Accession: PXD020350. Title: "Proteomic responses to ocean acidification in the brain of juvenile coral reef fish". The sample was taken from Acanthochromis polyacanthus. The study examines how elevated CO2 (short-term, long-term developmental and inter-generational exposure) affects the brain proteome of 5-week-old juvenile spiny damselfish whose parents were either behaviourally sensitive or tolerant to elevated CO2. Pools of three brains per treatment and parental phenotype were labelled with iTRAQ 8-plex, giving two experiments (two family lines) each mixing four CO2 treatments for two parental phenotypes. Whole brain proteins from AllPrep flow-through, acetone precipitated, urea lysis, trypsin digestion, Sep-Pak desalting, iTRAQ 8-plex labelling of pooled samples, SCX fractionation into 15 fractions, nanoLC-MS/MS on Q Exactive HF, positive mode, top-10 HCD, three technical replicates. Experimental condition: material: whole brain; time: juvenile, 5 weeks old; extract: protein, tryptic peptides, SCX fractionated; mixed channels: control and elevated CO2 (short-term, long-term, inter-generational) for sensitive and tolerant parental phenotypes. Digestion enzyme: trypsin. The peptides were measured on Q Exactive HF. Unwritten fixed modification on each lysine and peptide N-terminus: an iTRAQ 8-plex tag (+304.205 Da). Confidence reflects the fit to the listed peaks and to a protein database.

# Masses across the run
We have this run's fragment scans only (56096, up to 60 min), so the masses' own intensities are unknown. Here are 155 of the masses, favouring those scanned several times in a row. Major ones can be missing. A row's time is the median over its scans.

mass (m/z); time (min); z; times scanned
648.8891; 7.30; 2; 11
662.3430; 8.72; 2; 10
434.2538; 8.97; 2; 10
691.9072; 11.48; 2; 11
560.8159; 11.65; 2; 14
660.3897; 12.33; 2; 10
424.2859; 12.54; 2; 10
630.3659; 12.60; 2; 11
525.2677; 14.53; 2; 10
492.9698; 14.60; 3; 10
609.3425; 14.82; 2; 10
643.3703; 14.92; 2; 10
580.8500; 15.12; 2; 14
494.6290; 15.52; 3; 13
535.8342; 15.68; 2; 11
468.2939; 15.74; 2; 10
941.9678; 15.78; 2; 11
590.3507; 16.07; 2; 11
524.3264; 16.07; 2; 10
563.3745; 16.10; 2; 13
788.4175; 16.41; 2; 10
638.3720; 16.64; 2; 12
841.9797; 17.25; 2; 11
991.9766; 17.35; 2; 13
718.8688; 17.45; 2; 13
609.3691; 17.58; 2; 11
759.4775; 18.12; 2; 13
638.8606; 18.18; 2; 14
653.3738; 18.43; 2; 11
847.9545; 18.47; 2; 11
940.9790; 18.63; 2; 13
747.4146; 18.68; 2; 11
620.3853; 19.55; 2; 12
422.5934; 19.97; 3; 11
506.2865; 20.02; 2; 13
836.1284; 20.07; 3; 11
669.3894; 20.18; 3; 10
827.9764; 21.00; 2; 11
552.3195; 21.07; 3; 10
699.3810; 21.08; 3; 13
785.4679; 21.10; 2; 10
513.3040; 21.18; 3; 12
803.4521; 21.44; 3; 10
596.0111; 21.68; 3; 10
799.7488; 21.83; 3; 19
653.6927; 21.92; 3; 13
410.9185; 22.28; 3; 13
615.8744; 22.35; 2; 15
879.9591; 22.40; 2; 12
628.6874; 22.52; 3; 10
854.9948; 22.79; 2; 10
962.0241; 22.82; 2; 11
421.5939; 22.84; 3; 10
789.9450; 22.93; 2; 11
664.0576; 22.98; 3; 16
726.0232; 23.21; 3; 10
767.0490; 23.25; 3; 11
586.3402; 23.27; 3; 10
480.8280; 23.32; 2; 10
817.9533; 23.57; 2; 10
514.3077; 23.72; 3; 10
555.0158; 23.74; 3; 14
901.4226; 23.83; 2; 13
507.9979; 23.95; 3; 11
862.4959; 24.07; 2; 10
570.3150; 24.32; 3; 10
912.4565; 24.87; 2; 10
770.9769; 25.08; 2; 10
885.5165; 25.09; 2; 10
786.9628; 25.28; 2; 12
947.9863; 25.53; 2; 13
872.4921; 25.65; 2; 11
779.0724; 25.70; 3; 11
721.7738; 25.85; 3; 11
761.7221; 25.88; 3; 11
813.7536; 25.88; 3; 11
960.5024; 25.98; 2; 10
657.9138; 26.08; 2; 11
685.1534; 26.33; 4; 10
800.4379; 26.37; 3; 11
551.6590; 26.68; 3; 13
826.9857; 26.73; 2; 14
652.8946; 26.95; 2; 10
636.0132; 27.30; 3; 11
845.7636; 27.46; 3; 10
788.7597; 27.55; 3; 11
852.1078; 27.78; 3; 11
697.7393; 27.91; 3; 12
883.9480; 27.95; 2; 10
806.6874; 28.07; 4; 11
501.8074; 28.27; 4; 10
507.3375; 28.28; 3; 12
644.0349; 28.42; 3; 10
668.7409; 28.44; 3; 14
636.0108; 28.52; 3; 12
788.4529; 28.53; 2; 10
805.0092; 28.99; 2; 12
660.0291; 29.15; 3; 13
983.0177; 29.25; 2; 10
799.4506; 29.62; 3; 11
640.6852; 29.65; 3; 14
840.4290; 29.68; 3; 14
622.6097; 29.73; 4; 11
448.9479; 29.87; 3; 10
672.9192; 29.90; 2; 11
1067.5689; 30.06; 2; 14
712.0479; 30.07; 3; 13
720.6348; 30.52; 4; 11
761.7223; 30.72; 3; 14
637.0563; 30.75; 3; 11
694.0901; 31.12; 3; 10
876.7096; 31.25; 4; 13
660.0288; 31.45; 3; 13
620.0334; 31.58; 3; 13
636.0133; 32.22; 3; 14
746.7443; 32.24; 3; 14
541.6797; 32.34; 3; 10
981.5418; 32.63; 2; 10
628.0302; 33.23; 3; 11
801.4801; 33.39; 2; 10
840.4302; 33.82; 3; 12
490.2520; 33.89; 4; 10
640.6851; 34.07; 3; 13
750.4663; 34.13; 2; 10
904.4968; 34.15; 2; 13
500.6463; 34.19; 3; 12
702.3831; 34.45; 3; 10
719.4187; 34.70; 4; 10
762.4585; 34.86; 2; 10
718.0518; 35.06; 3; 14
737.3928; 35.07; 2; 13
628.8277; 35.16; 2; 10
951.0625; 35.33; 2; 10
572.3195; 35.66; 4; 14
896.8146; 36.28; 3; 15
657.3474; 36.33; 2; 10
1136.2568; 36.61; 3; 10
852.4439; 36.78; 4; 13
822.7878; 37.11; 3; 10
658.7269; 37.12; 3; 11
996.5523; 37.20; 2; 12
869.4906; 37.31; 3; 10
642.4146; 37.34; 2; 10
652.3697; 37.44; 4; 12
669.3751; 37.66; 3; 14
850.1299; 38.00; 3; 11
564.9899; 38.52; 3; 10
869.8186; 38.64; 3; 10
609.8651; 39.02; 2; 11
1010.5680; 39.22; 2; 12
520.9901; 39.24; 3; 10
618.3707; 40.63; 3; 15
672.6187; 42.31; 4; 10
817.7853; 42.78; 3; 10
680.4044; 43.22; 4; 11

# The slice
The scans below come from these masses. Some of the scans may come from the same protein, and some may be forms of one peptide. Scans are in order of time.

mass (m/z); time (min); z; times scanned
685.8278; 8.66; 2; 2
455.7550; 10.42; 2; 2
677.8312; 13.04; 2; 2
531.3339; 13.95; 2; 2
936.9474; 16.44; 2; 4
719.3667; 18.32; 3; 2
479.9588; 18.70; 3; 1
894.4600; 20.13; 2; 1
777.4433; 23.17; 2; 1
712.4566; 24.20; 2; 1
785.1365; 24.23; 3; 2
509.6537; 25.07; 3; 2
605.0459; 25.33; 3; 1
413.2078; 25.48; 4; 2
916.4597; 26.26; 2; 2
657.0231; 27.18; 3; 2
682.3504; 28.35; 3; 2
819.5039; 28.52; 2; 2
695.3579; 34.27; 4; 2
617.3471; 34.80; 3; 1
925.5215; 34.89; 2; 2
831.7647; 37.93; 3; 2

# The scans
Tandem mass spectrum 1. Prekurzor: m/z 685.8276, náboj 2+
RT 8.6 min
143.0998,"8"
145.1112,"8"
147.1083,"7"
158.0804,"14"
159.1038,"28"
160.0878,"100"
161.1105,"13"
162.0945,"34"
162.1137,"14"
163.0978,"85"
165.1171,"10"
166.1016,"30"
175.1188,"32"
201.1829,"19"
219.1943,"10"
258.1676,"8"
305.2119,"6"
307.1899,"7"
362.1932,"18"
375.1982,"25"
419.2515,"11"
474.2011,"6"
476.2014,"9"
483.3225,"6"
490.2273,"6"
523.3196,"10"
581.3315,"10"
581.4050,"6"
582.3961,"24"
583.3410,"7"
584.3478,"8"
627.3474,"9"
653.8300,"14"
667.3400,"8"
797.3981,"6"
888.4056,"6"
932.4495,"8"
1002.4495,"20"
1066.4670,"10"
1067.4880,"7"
First choice: NM[Oxidation]SVEDAER
Conf.: fairly high, 90%
Annotated peaks:
175.12 y1
305.21 tag ion
375.20 y3
419.25 b1
490.23 y4
653.83 prec-CH4SO(2+)
888.41 y8-CH4SO
1067.49 b7

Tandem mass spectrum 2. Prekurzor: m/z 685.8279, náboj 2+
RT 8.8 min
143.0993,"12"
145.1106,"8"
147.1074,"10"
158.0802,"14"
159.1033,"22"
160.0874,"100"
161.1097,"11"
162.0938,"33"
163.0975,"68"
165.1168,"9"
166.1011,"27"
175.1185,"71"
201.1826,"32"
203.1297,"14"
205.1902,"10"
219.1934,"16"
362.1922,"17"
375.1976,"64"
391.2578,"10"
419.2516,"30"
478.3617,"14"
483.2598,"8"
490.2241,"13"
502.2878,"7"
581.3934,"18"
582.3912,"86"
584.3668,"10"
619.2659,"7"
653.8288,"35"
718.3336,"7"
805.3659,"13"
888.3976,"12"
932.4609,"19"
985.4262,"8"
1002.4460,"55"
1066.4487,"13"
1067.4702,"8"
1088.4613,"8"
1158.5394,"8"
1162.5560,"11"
Same precursor as scan 1 and at about the same time. Shared peaks include that scan's b1, y1, y3 and y4.
First choice: NM[Oxidation]SVEDAER
Conf.: high, 99%
Annotated peaks:
175.12 y1
375.20 y3
391.26 a1
419.25 b1
490.22 y4
502.29 b2-CH4SO
619.27 y5
653.83 prec-CH4SO(2+)
718.33 y6
805.37 y7
888.40 y8-CH4SO
932.46 b6-CH4SO

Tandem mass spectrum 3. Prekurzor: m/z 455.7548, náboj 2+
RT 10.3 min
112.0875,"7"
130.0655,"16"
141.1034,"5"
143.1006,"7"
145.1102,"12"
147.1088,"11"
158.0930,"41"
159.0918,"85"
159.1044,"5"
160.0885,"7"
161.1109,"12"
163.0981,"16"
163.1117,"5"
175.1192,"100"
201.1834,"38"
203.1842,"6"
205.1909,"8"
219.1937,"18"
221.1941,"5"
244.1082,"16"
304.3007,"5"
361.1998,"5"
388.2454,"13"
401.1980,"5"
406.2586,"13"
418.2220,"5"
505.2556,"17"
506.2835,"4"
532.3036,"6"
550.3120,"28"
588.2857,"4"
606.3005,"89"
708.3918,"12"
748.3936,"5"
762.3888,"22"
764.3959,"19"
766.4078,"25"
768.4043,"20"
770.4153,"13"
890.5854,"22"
First choice: not identified

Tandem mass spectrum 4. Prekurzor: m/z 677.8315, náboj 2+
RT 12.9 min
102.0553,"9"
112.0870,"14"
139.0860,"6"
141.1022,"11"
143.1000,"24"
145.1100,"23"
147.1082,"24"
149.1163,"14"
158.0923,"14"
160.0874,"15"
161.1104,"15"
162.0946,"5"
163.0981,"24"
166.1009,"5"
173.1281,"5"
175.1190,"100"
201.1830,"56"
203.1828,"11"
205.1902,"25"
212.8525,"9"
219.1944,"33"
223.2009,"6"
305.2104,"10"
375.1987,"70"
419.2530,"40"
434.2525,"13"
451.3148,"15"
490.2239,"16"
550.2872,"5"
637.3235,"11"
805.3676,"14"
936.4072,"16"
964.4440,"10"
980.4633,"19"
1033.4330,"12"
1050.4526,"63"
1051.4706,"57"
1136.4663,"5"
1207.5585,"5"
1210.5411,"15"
Compared with scan 1, this peptide measures about 15.99 Da lighter. The peaks in common include scan 1's b1, y1, y3 and y4.
First choice: NMSVEDAER
Conf.: high, 99%
Annotated peaks:
102.06 E immonium
112.09 R-NH3 immonium
158.09 y1-NH3
175.12 y1
305.21 tag ion
375.20 y3
419.25 b1
490.22 y4
550.29 b2
637.32 b3
805.37 y7
936.41 y8
980.46 b6

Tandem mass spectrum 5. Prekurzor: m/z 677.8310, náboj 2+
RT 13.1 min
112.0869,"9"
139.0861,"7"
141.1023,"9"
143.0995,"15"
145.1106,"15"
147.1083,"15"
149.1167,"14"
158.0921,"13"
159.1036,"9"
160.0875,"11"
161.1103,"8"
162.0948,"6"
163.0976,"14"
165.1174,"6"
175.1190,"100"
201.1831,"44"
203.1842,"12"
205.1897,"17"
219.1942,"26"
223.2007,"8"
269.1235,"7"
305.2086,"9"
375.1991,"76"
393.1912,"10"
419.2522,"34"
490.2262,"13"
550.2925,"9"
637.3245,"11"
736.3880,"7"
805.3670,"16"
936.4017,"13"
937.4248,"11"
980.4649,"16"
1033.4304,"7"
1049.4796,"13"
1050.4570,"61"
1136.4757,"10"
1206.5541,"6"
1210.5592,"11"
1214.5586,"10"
The same precursor as scan 4 and at about the same time. Recurring here: that scan's b2, b3, b6, y1, y3, y4, y7 and y8.
First choice: NMSVEDAER
Conf.: high, 99%
Annotated peaks:
112.09 R-NH3 immonium
158.09 y1-NH3
175.12 y1
375.20 y3
419.25 b1
490.23 y4
550.29 b2
637.32 b3
736.39 b4
805.37 y7
936.40 y8
980.46 b6

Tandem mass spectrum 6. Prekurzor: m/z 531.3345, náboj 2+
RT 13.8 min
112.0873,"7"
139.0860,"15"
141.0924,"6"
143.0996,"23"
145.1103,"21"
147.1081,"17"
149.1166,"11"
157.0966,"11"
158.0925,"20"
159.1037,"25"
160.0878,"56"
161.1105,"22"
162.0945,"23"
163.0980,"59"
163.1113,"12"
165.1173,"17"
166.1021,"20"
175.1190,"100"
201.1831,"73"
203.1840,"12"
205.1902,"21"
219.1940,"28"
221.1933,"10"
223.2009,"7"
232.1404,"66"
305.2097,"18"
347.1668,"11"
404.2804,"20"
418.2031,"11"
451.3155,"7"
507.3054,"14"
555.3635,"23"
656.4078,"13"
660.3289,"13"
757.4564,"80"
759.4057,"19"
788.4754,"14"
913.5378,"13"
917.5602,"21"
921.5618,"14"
First choice: TTPIAVR
Conf.: high, 98%
Annotated peaks:
112.09 R-NH3 immonium
158.09 y1-NH3
175.12 y1
305.21 tag ion
507.31 b2
555.36 y5
656.41 y6
788.48 b5

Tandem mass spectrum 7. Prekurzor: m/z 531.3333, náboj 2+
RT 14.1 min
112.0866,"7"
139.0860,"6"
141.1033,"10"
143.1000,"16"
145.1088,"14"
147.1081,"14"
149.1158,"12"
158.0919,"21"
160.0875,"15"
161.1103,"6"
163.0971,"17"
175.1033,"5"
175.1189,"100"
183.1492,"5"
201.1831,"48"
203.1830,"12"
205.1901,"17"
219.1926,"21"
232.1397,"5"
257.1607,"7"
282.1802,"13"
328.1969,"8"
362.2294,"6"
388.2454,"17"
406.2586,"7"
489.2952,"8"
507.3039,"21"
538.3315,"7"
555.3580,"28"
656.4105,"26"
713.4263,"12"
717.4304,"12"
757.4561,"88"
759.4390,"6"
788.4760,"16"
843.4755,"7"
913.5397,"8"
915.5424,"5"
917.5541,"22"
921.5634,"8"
The same precursor as scan 6 and at about the same time. The peaks in common include scan 6's b2, b5, y1, y5 and y6.
First choice: TTPIAVR
Conf.: high, 98%
Annotated peaks:
112.09 R-NH3 immonium
158.09 y1-NH3
175.12 y1
257.16 y2-NH3
282.18 internal PIA
328.20 y3-NH3
406.26 b1
489.30 b2-H2O
507.30 b2
538.33 y5-NH3
555.36 y5
656.41 y6
717.43 b4
788.48 b5

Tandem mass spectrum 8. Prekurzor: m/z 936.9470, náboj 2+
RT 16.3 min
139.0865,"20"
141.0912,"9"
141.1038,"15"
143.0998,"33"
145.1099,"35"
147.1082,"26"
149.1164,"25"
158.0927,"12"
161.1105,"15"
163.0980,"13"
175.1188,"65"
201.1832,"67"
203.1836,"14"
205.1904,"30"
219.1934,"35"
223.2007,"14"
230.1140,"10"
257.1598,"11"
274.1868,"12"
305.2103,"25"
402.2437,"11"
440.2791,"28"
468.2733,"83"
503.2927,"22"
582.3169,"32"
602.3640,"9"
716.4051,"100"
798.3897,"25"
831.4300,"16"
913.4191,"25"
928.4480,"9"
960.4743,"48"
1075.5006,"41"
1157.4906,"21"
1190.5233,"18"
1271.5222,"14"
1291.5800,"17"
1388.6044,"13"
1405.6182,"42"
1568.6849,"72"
First choice: YNTDDEDNVTQVR
Conf.: high, 99%
Annotated peaks:
158.09 y1-NH3
175.12 y1
230.11 internal TQ
257.16 y2-NH3
274.19 y2
305.21 tag ion
402.24 y3
440.28 a1
468.27 b1
503.29 y4
582.32 b2
602.36 y5
716.41 y6
798.39 b4
831.43 y7
913.42 b5
960.47 y8
1075.50 y9
1157.49 b7
1190.52 y10
1271.52 b8
1291.58 y11
1388.60 y12-NH3
1405.62 y12

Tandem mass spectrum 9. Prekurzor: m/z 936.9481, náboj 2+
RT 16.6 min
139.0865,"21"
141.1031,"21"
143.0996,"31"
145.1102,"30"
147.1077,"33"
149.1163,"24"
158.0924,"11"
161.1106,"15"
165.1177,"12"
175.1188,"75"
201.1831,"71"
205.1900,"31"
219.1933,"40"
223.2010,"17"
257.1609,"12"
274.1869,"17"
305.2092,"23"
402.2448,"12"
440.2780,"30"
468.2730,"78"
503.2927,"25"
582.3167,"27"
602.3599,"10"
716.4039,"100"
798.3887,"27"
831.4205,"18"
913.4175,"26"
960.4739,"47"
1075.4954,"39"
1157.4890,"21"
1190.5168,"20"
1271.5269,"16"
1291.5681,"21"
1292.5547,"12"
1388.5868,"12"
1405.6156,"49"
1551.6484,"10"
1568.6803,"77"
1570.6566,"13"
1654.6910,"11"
Same precursor as scan 8 and at about the same time. The peaks in common include scan 8's y5, y6, y7, y8, y9, y10, y11 and y12.
First choice: YNTDDEDNVTQVR
Conf.: high, 99%
Annotated peaks:
158.09 y1-NH3
175.12 y1
257.16 y2-NH3
274.19 y2
305.21 tag ion
402.24 y3
440.28 a1
468.27 b1
503.29 y4
582.32 b2
602.36 y5
716.40 y6
798.39 b4
831.42 y7
913.42 b5
960.47 y8
1075.50 y9
1157.49 b7
1190.52 y10
1271.53 b8
1291.57 y11
1388.59 y12-NH3
1405.62 y12

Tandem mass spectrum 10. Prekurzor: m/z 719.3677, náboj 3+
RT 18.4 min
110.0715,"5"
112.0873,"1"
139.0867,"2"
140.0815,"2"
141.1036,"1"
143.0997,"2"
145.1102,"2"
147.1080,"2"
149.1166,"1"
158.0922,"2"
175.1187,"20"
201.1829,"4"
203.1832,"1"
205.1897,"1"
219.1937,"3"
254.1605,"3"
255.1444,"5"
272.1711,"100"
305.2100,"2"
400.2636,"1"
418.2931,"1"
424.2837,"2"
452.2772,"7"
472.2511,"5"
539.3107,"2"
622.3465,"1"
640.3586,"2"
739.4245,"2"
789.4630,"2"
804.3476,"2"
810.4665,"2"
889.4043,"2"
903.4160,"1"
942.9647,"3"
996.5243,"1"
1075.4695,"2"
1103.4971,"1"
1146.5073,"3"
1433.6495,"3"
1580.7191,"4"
First choice: FSTVAGESGSADTVRDPR
Conf.: fairly high, 90%
Annotated peaks:
112.09 R-NH3 immonium
158.09 y1-NH3
175.12 y1
254.16 y2-H2O
255.14 y2-NH3
272.17 y2
305.21 tag ion
424.28 a1
452.28 b1
472.25 internal DTVR
539.31 b2
622.35 b3-H2O
640.36 b3
739.42 b4
810.47 b5
942.96 b16(2+)
996.52 b7

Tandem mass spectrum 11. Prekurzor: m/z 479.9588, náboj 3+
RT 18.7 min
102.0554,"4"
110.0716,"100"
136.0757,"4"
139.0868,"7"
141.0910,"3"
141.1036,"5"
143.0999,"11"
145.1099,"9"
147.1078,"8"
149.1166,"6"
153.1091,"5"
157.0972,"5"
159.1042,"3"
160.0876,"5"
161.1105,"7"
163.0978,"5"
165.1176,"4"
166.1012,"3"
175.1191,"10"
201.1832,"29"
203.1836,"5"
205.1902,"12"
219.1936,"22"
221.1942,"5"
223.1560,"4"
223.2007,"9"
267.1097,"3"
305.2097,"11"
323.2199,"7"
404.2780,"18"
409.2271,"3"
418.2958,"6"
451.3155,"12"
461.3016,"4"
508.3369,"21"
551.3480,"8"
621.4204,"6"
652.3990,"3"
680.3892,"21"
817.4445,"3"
First choice: VFEHIGK
Conf.: high, 99%
Annotated peaks:
102.06 E immonium
110.07 H immonium
267.11 internal EH
305.21 tag ion
404.28 b1
409.23 b4(2+)
451.32 y1
508.34 y2
551.35 b2
621.42 y3
652.40 a3
680.39 b3
817.44 b4

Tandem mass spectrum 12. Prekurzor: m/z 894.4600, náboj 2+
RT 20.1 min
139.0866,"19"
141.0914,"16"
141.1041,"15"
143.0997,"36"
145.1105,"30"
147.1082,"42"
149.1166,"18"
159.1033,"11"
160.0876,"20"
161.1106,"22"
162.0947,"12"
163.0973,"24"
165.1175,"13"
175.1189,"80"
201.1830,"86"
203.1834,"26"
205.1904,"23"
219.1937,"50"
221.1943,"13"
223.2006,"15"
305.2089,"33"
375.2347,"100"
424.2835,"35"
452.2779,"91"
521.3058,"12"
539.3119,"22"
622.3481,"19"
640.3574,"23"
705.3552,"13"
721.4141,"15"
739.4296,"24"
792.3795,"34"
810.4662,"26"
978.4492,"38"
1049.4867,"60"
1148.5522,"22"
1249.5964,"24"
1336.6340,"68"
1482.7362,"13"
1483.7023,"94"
Compared with scan 10, this peptide measures about 368.18 Da lighter. Shared peaks include that scan's b1, b2, b3, b4, b5 and y1.
First choice: FSTVAGESGSADTVR
Conf.: high, 99%
Annotated peaks:
175.12 y1
375.23 y3
424.28 a1
452.28 b1
521.31 b2-H2O
539.31 b2
622.35 b3-H2O
640.36 b3
705.36 y7
721.41 b4-H2O
739.43 b4
792.38 y8
810.47 b5
978.45 y10
1049.49 y11
1148.55 y12
1249.60 y13
1336.63 y14

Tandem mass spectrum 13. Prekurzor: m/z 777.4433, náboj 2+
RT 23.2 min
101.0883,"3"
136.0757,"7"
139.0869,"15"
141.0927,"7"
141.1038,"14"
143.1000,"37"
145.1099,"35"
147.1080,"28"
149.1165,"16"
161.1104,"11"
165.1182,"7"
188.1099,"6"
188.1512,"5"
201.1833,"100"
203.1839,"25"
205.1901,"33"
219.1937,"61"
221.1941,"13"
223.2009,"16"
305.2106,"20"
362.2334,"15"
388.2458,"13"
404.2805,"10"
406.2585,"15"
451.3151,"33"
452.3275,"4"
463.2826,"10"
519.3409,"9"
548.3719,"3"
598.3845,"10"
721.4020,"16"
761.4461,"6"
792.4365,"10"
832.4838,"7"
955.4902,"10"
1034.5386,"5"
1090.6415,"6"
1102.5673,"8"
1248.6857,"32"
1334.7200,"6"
First choice: no confident match
Several fragments fit a peptide of similar m/z: TLSDAYFK (2+, m/z 776.94): y1 451.32, b2 519.34, y2 598.38, b4 721.40, y3 761.45, b5 792.44, y4 832.48, b7 1102.57

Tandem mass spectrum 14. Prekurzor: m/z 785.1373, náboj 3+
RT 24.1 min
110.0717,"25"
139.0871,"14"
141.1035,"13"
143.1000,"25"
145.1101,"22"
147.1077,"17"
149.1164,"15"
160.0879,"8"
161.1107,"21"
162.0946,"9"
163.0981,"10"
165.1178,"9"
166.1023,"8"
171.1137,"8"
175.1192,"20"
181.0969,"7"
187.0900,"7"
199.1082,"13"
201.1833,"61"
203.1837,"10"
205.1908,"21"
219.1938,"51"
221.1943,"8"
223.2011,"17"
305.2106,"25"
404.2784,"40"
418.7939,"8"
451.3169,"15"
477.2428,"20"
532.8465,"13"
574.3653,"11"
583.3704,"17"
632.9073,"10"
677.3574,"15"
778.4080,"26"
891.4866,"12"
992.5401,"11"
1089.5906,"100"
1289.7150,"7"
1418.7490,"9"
First choice: VKVETVPTITSIGASSR
Conf.: high, 99%
Annotated peaks:
171.11 internal IG
175.12 y1
181.10 internal PT-H2O
199.11 internal PT
305.21 tag ion
404.28 b1
418.79 b2(2+)
477.24 y5
532.85 b4(2+)
574.37 b5-H2O(2+)
583.37 b5(2+)
632.91 b6(2+)
677.36 y7
778.41 y8
891.49 y9
992.54 y10
1089.59 y11
1289.72 y13
1418.75 y14

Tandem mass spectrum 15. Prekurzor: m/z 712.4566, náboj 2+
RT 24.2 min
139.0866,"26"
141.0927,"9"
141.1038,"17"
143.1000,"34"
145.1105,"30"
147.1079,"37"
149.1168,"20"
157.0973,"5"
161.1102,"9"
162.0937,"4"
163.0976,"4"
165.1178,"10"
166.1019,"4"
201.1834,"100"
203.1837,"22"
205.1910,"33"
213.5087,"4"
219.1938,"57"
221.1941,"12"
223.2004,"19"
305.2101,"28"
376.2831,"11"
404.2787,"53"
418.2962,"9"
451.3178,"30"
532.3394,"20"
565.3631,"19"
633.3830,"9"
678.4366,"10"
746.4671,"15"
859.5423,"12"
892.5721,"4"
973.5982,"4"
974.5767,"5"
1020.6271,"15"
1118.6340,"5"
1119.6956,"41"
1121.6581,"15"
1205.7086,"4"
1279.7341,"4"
First choice: VQTLLNK
Conf.: high, 99%
Annotated peaks:
305.21 tag ion
376.28 a1
404.28 b1
451.32 y1
532.34 b2
565.36 y2
633.38 b3
678.44 y3
746.47 b4
859.54 b5
892.57 y5
973.60 b6
1020.63 y6

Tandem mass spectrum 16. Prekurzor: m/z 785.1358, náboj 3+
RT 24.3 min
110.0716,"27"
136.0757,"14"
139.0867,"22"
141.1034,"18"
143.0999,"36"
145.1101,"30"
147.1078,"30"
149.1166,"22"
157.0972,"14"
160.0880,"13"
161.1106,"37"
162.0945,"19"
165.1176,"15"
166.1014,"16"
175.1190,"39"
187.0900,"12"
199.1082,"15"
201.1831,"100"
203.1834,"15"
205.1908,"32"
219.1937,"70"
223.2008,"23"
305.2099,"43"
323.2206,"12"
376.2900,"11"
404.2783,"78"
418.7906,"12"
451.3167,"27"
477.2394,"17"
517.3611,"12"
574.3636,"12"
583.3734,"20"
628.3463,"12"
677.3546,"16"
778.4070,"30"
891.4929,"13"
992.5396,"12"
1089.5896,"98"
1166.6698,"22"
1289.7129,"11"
The same precursor as scan 14 and at about the same time. Recurring here: that scan's y1, y5, y7, y8, y9, y10, y11 and y13.
First choice: VKVETVPTITSIGASSR
Conf.: high, 99%
Annotated peaks:
175.12 y1
305.21 tag ion
376.29 a1
404.28 b1
418.79 b2(2+)
477.24 y5
574.36 b5-H2O(2+)
583.37 b5(2+)
677.35 y7
778.41 y8
891.49 y9
992.54 y10
1089.59 y11
1289.71 y13

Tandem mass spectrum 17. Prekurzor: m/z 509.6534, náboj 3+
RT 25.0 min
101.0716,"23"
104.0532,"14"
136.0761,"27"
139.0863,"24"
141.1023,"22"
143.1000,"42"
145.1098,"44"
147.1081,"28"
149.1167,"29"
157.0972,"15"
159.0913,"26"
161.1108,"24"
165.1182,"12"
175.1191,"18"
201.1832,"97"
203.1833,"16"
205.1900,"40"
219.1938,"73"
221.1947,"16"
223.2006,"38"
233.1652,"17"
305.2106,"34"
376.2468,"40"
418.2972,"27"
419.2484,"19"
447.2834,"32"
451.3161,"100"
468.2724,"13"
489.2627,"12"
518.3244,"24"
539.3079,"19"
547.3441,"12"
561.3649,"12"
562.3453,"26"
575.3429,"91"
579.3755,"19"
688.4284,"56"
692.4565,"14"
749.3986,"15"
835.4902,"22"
First choice: AAQLFIQK
Conf.: high, 99%
Annotated peaks:
101.07 Q immonium
305.21 tag ion
376.25 b1
447.28 b2
451.32 y1
547.34 a3
561.36 y2-H2O
562.35 y2-NH3
575.34 b3
579.38 y2
688.43 b4
692.46 y3
835.49 b5

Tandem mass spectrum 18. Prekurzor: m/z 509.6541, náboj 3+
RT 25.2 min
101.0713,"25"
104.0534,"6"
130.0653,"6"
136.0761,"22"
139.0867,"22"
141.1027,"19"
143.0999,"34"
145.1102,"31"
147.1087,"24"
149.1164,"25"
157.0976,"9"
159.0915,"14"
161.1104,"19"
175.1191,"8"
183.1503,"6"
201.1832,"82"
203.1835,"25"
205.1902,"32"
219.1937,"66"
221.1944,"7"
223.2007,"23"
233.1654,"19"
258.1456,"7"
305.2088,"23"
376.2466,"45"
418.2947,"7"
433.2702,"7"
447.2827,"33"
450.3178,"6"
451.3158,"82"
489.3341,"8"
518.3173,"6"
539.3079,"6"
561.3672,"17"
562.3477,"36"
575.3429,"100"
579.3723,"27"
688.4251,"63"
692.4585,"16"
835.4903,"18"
Same precursor as scan 17 and at about the same time. The peaks in common include that scan's b1, b2, b3, b4, b5, y1, y2 and y3.
First choice: AAQLFIQK
Conf.: high, 99%
Annotated peaks:
101.07 Q immonium
305.21 tag ion
376.25 b1
447.28 b2
451.32 y1
562.35 y2-NH3
575.34 b3
579.37 y2
688.43 b4
692.46 y3
835.49 b5

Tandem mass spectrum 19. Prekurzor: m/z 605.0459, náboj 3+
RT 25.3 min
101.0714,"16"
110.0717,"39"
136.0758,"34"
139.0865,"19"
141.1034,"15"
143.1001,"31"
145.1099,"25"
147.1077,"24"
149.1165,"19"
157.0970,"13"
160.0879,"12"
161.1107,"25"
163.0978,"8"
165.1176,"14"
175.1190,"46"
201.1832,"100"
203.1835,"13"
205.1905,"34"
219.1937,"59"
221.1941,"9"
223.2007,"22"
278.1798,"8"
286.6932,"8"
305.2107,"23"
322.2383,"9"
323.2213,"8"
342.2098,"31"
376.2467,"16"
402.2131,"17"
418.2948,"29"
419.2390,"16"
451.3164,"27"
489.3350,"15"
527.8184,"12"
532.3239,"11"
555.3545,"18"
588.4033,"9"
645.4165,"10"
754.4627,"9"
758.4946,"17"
First choice: no reliable match

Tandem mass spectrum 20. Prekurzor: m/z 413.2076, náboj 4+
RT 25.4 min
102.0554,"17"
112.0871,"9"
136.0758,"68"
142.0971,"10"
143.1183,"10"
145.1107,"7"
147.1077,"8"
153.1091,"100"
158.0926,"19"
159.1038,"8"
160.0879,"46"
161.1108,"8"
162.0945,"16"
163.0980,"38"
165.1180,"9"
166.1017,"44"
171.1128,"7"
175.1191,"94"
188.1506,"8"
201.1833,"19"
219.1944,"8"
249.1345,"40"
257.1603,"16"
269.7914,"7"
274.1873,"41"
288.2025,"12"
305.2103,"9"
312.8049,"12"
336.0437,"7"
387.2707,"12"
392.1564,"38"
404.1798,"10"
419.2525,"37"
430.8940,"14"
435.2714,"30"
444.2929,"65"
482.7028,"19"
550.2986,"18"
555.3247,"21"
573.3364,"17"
First choice: no confident match

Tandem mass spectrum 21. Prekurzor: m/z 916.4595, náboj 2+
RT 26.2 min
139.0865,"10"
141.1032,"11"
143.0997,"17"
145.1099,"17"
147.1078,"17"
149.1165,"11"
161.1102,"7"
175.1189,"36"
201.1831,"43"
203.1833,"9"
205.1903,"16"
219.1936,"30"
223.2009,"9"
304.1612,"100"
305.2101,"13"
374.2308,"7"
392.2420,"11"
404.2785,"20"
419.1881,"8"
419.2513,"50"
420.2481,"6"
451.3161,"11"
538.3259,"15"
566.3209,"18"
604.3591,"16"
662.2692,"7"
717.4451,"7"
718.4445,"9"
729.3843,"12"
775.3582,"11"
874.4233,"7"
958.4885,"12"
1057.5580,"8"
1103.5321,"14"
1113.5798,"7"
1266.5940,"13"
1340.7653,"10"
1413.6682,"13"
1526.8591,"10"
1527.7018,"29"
First choice: NFYTQVLNEDER
Conf.: high, 99%
Annotated peaks:
175.12 y1
304.16 y2
305.21 tag ion
419.19 y3
419.25 b1
538.33 a2
566.32 b2
662.27 y5
729.38 b3
775.36 y6
874.42 y7
958.49 b5
1057.56 b6
1103.53 y9
1266.59 y10
1413.67 y11

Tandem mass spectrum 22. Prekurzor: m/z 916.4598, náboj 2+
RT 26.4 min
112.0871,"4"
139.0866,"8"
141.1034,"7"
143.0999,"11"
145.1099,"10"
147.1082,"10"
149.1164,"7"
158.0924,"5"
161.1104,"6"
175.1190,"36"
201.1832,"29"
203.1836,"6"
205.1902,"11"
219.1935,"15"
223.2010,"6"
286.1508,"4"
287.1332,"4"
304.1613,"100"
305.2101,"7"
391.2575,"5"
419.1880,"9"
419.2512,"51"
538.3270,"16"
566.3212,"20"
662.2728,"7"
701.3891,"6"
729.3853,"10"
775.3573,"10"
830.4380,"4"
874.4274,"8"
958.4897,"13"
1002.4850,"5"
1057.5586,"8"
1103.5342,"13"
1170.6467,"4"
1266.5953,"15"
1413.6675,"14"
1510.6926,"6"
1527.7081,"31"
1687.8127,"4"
The same precursor as scan 21 and at about the same time. Shared peaks include scan 21's y2, y3, y5, y6, y7, y9, y10 and y11.
First choice: NFYTQVLNEDER
Conf.: high, 99%
Annotated peaks:
112.09 R-NH3 immonium
158.09 y1-NH3
175.12 y1
286.15 y2-H2O
287.13 y2-NH3
304.16 y2
305.21 tag ion
391.26 a1
419.19 y3
419.25 b1
538.33 a2
566.32 b2
662.27 y5
701.39 a3
729.39 b3
775.36 y6
830.44 b4
874.43 y7
958.49 b5
1002.49 y8
1057.56 b6
1103.53 y9
1170.65 b7
1266.60 y10
1413.67 y11

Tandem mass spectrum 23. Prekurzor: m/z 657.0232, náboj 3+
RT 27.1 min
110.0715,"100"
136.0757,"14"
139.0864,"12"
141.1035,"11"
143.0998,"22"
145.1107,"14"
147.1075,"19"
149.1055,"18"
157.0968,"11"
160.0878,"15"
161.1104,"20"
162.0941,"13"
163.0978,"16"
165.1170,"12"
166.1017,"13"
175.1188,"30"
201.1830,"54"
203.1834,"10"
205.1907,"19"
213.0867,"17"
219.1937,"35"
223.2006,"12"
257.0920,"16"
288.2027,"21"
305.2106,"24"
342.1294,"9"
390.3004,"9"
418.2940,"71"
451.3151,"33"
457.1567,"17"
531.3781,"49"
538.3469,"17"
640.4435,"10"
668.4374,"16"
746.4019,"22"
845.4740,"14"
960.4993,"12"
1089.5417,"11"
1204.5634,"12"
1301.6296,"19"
First choice: LIHPDEDVSLEELR
Conf.: high, 99%
Annotated peaks:
110.07 H immonium
175.12 y1
213.09 internal PD
288.20 y2
305.21 tag ion
342.13 internal PDE
390.30 a1
418.29 b1
457.16 internal PDED
531.38 b2
640.44 a3
668.44 b3
746.40 y6
845.47 y7
960.50 y8
1089.54 y9
1204.56 y10
1301.63 y11

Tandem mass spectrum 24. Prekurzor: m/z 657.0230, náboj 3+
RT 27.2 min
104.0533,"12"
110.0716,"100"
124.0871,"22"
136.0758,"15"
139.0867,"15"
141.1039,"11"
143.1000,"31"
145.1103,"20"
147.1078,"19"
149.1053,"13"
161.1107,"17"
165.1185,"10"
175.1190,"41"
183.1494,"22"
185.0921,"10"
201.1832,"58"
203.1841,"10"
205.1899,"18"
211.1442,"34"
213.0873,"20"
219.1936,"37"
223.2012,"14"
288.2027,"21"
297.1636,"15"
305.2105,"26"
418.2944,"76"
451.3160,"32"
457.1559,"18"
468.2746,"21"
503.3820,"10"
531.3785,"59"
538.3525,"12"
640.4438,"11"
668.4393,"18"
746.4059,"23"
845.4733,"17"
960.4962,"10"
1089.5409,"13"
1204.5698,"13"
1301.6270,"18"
Same precursor as scan 23 and at about the same time. Shared peaks include that scan's y1, y2, y6, y7, y8, y9, y10 and y11.
First choice: LIHPDEDVSLEELR
Conf.: high, 99%
Annotated peaks:
110.07 H immonium
175.12 y1
185.09 internal PD-CO
213.09 internal PD
288.20 y2
305.21 tag ion
418.29 b1
457.16 internal PDED
503.38 a2
531.38 b2
640.44 a3
668.44 b3
746.41 y6
845.47 y7
960.50 y8
1089.54 y9
1204.57 y10
1301.63 y11

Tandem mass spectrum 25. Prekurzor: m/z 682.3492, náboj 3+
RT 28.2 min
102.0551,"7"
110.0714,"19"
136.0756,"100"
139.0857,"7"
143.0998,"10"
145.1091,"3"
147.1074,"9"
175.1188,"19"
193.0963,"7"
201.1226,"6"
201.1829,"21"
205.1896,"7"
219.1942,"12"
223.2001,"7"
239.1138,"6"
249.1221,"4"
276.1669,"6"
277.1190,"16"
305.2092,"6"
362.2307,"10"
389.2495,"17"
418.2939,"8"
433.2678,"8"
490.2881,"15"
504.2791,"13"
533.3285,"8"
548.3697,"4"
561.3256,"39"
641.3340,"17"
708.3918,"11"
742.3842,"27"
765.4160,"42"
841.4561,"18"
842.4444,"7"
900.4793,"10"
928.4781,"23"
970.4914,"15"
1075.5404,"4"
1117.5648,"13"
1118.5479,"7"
First choice: GAGAFGYFEVTHDITR
Conf.: high, 99%
Annotated peaks:
102.06 E immonium
110.07 H immonium
136.08 Y immonium
175.12 y1
201.12 internal VT
239.11 internal TH
249.12 internal FE-CO
276.17 y2
277.12 internal FE
305.21 tag ion
362.23 b1
389.25 y3
433.27 b2
490.29 b3
504.28 y4
561.33 b4
641.33 y5
708.39 b5
742.38 y6
765.42 b6
841.46 y7
900.48 a7
928.48 b7
970.49 y8
1075.54 b8
1117.56 y9

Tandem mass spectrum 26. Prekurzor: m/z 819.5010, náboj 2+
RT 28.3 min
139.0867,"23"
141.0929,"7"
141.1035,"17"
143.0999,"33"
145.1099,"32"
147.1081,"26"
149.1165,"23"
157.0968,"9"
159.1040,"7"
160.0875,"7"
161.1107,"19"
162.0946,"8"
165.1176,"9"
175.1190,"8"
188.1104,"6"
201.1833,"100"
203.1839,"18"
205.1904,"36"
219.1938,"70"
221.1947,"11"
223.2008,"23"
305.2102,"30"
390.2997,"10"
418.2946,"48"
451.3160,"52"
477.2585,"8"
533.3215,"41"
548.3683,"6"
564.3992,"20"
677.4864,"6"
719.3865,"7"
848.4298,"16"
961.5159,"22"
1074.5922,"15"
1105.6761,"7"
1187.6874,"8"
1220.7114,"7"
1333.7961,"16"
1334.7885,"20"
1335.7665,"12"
First choice: IDGEELILK
Conf.: high, 99%
Annotated peaks:
305.21 tag ion
390.30 a1
418.29 b1
451.32 y1
533.32 b2
564.40 y2
677.49 y3
719.39 b4
848.43 b5
961.52 b6
1074.59 b7
1105.68 y7
1187.69 b8
1220.71 y8

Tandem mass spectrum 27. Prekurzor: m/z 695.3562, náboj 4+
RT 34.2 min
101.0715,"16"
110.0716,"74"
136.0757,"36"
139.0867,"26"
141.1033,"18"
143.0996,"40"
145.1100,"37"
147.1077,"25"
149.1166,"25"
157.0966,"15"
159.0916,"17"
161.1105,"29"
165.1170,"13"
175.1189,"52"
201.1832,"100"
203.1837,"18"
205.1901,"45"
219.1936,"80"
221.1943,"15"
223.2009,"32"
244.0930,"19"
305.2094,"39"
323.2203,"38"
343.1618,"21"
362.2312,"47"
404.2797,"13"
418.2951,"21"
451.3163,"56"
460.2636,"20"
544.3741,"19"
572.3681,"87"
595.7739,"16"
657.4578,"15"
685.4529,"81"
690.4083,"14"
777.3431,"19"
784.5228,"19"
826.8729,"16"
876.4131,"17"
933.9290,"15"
First choice: GPLLVQDVVFTDEMAHFDRER
Conf.: high, 99%
Annotated peaks:
101.07 Q immonium
110.07 H immonium
175.12 y1
343.16 internal VQD
362.23 b1
460.26 y3
544.37 a3
572.37 b3
595.77 y9(2+)
657.46 a4
685.45 b4
777.34 y12(2+)
784.52 b5
826.87 y13(2+)
876.41 y14(2+)
933.93 y15(2+)

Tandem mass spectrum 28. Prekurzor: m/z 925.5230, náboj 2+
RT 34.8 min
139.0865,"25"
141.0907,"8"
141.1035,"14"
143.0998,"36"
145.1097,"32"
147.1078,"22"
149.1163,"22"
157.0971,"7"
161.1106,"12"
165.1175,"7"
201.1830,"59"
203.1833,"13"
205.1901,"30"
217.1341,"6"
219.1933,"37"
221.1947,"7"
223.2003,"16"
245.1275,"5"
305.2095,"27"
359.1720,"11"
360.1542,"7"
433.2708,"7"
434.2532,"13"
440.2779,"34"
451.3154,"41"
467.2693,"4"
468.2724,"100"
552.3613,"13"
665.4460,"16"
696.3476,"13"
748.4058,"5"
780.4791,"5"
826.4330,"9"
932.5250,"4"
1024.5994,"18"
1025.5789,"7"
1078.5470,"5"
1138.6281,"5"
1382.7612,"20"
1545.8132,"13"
First choice: YPFNPFDLTK
Conf.: fairly high, 90%
Annotated peaks:
305.21 tag ion
359.17 internal PFN
360.15 internal PFD
440.28 a1
451.32 y1
468.27 b1
552.36 y2
665.45 y3
780.48 y4
826.43 b4
1024.60 y6
1138.63 y7
1382.76 y9

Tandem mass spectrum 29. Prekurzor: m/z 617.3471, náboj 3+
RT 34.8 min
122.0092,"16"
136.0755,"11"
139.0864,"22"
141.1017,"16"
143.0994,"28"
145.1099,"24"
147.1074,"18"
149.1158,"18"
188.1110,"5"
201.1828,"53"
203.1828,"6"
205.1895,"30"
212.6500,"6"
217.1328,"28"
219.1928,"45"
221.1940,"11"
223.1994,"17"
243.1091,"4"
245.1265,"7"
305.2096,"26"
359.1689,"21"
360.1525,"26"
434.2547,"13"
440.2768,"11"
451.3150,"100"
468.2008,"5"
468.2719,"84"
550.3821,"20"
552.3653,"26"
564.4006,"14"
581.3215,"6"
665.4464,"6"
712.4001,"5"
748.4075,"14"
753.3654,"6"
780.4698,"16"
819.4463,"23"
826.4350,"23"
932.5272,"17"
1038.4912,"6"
Same neutral mass as scan 28, at another charge and at about the same time. The peaks in common include scan 28's b1, b4, y1, y2, y3 and y4.
First choice: YPFNPFDLTK
Conf.: high, 99%
Annotated peaks:
136.08 Y immonium
305.21 tag ion
359.17 internal PFN
360.15 internal PFD
440.28 a1
451.32 y1
468.27 b1
552.37 y2
665.45 y3
712.40 b3
780.47 y4
826.44 b4

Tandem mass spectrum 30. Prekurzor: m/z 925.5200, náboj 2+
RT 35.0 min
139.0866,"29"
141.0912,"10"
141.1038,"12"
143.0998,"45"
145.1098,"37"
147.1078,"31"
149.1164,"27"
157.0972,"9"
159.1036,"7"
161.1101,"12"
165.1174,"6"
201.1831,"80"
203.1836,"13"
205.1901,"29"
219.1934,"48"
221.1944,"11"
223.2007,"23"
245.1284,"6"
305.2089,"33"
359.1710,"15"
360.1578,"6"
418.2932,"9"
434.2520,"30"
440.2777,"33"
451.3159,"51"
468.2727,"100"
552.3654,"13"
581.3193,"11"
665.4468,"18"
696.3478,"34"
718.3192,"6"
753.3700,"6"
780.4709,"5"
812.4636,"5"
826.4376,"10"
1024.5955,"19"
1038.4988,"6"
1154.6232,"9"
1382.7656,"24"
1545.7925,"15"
Same neutral mass as scan 29, in a different charge state and at about the same time. The peaks in common include that scan's b1, b4, y1, y2, y3 and y4.
First choice: YPFNPFDLTK
Conf.: high, 99%
Annotated peaks:
305.21 tag ion
359.17 internal PFN
440.28 a1
451.32 y1
468.27 b1
552.37 y2
665.45 y3
718.32 internal PFNPFD
780.47 y4
826.44 b4
1024.60 y6
1382.77 y9

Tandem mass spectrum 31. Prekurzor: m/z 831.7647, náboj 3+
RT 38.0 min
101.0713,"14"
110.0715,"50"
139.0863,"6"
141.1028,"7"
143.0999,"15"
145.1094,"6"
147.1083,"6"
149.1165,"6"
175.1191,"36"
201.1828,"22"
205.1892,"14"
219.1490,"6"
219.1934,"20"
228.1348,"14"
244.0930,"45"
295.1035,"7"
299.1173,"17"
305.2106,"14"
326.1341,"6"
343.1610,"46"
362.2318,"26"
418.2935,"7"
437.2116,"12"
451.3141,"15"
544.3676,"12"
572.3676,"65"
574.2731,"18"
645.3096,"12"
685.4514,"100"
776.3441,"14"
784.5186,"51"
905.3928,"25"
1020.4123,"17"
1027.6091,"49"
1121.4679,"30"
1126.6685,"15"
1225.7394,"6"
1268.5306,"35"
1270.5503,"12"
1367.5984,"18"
Against scan 27, this peptide measures about 285.12 Da lighter. Shared peaks include scan 27's b1, b3, b4, b5 and y1.
First choice: GPLLVQDVVFTDEMAHFDR
Conf.: high, 99%
Annotated peaks:
101.07 Q immonium
110.07 H immonium
175.12 y1
228.13 internal VQ
244.09 internal QD
305.21 tag ion
343.16 internal VQD
362.23 b1
437.21 y3
544.37 a3
572.37 b3
574.27 y4
645.31 y5
685.45 b4
776.34 y6
784.52 b5
905.39 y7
1020.41 y8
1027.61 b7
1121.47 y9
1126.67 b8
1225.74 b9
1268.53 y10
1367.60 y11

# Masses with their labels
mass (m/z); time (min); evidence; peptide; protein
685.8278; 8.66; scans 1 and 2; NM[Oxidation]SVEDAER; Catalase (A0A3Q1GE11)
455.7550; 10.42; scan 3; unknown; -
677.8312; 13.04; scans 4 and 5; NMSVEDAER; Catalase (A0A3Q1GE11)
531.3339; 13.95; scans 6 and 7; TTPIAVR; Catalase (A0A3Q1GE11)
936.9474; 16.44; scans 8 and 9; YNTDDEDNVTQVR; Catalase (A0A3Q1GE11)
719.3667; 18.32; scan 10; FSTVAGESGSADTVRDPR; Catalase (A0A3Q1GE11)
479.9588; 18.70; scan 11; VFEHIGK; Catalase (A0A3Q1GE11)
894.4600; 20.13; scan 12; FSTVAGESGSADTVR; Catalase (A0A3Q1GE11)
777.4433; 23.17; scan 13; unknown; -
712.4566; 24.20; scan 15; VQTLLNK; Catalase (A0A3Q1GE11)
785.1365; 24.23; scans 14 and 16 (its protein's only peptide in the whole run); VKVETVPTITSIGASSR; Forkhead box protein K2 (A0A3Q1FNJ8) (rests on one peptide)
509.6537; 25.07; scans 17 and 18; AAQLFIQK; Catalase (A0A3Q1GE11)
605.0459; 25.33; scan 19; unknown; -
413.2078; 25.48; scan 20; unknown; -
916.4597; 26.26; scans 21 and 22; NFYTQVLNEDER; Catalase (A0A3Q1GE11)
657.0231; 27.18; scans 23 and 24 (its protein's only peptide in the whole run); LIHPDEDVSLEELR; C2H2-type domain-containing protein (A0A3Q1FUL8) (rests on one peptide)
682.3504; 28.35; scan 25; GAGAFGYFEVTHDITR; Catalase (A0A3Q1GE11)
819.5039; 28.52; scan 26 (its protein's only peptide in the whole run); IDGEELILK; Long-chain-fatty-acid--CoA ligase ACSBG1 (A0A3Q1EM00) (rests on one peptide)
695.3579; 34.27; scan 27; GPLLVQDVVFTDEMAHFDRER; Catalase (A0A3Q1GE11)
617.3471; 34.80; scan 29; YPFNPFDLTK; Catalase (A0A3Q1GE11)
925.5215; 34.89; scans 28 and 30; YPFNPFDLTK; Catalase (A0A3Q1GE11)
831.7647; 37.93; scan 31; GPLLVQDVVFTDEMAHFDR; Catalase (A0A3Q1GE11)

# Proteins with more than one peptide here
- Scans 1, 2, 4, 5, 6, 7, 8, 9, 10, 11, 12, 15, 17, 18, 21, 22, 25, 27, 28, 29, 30 and 31: 13 peptides of Catalase (A0A3Q1GE11). These scans cover residues 48-68, 78-93, 99-130, 244-252, 292-301, 432-456, 469-476 and 493-499 of its 527 residues.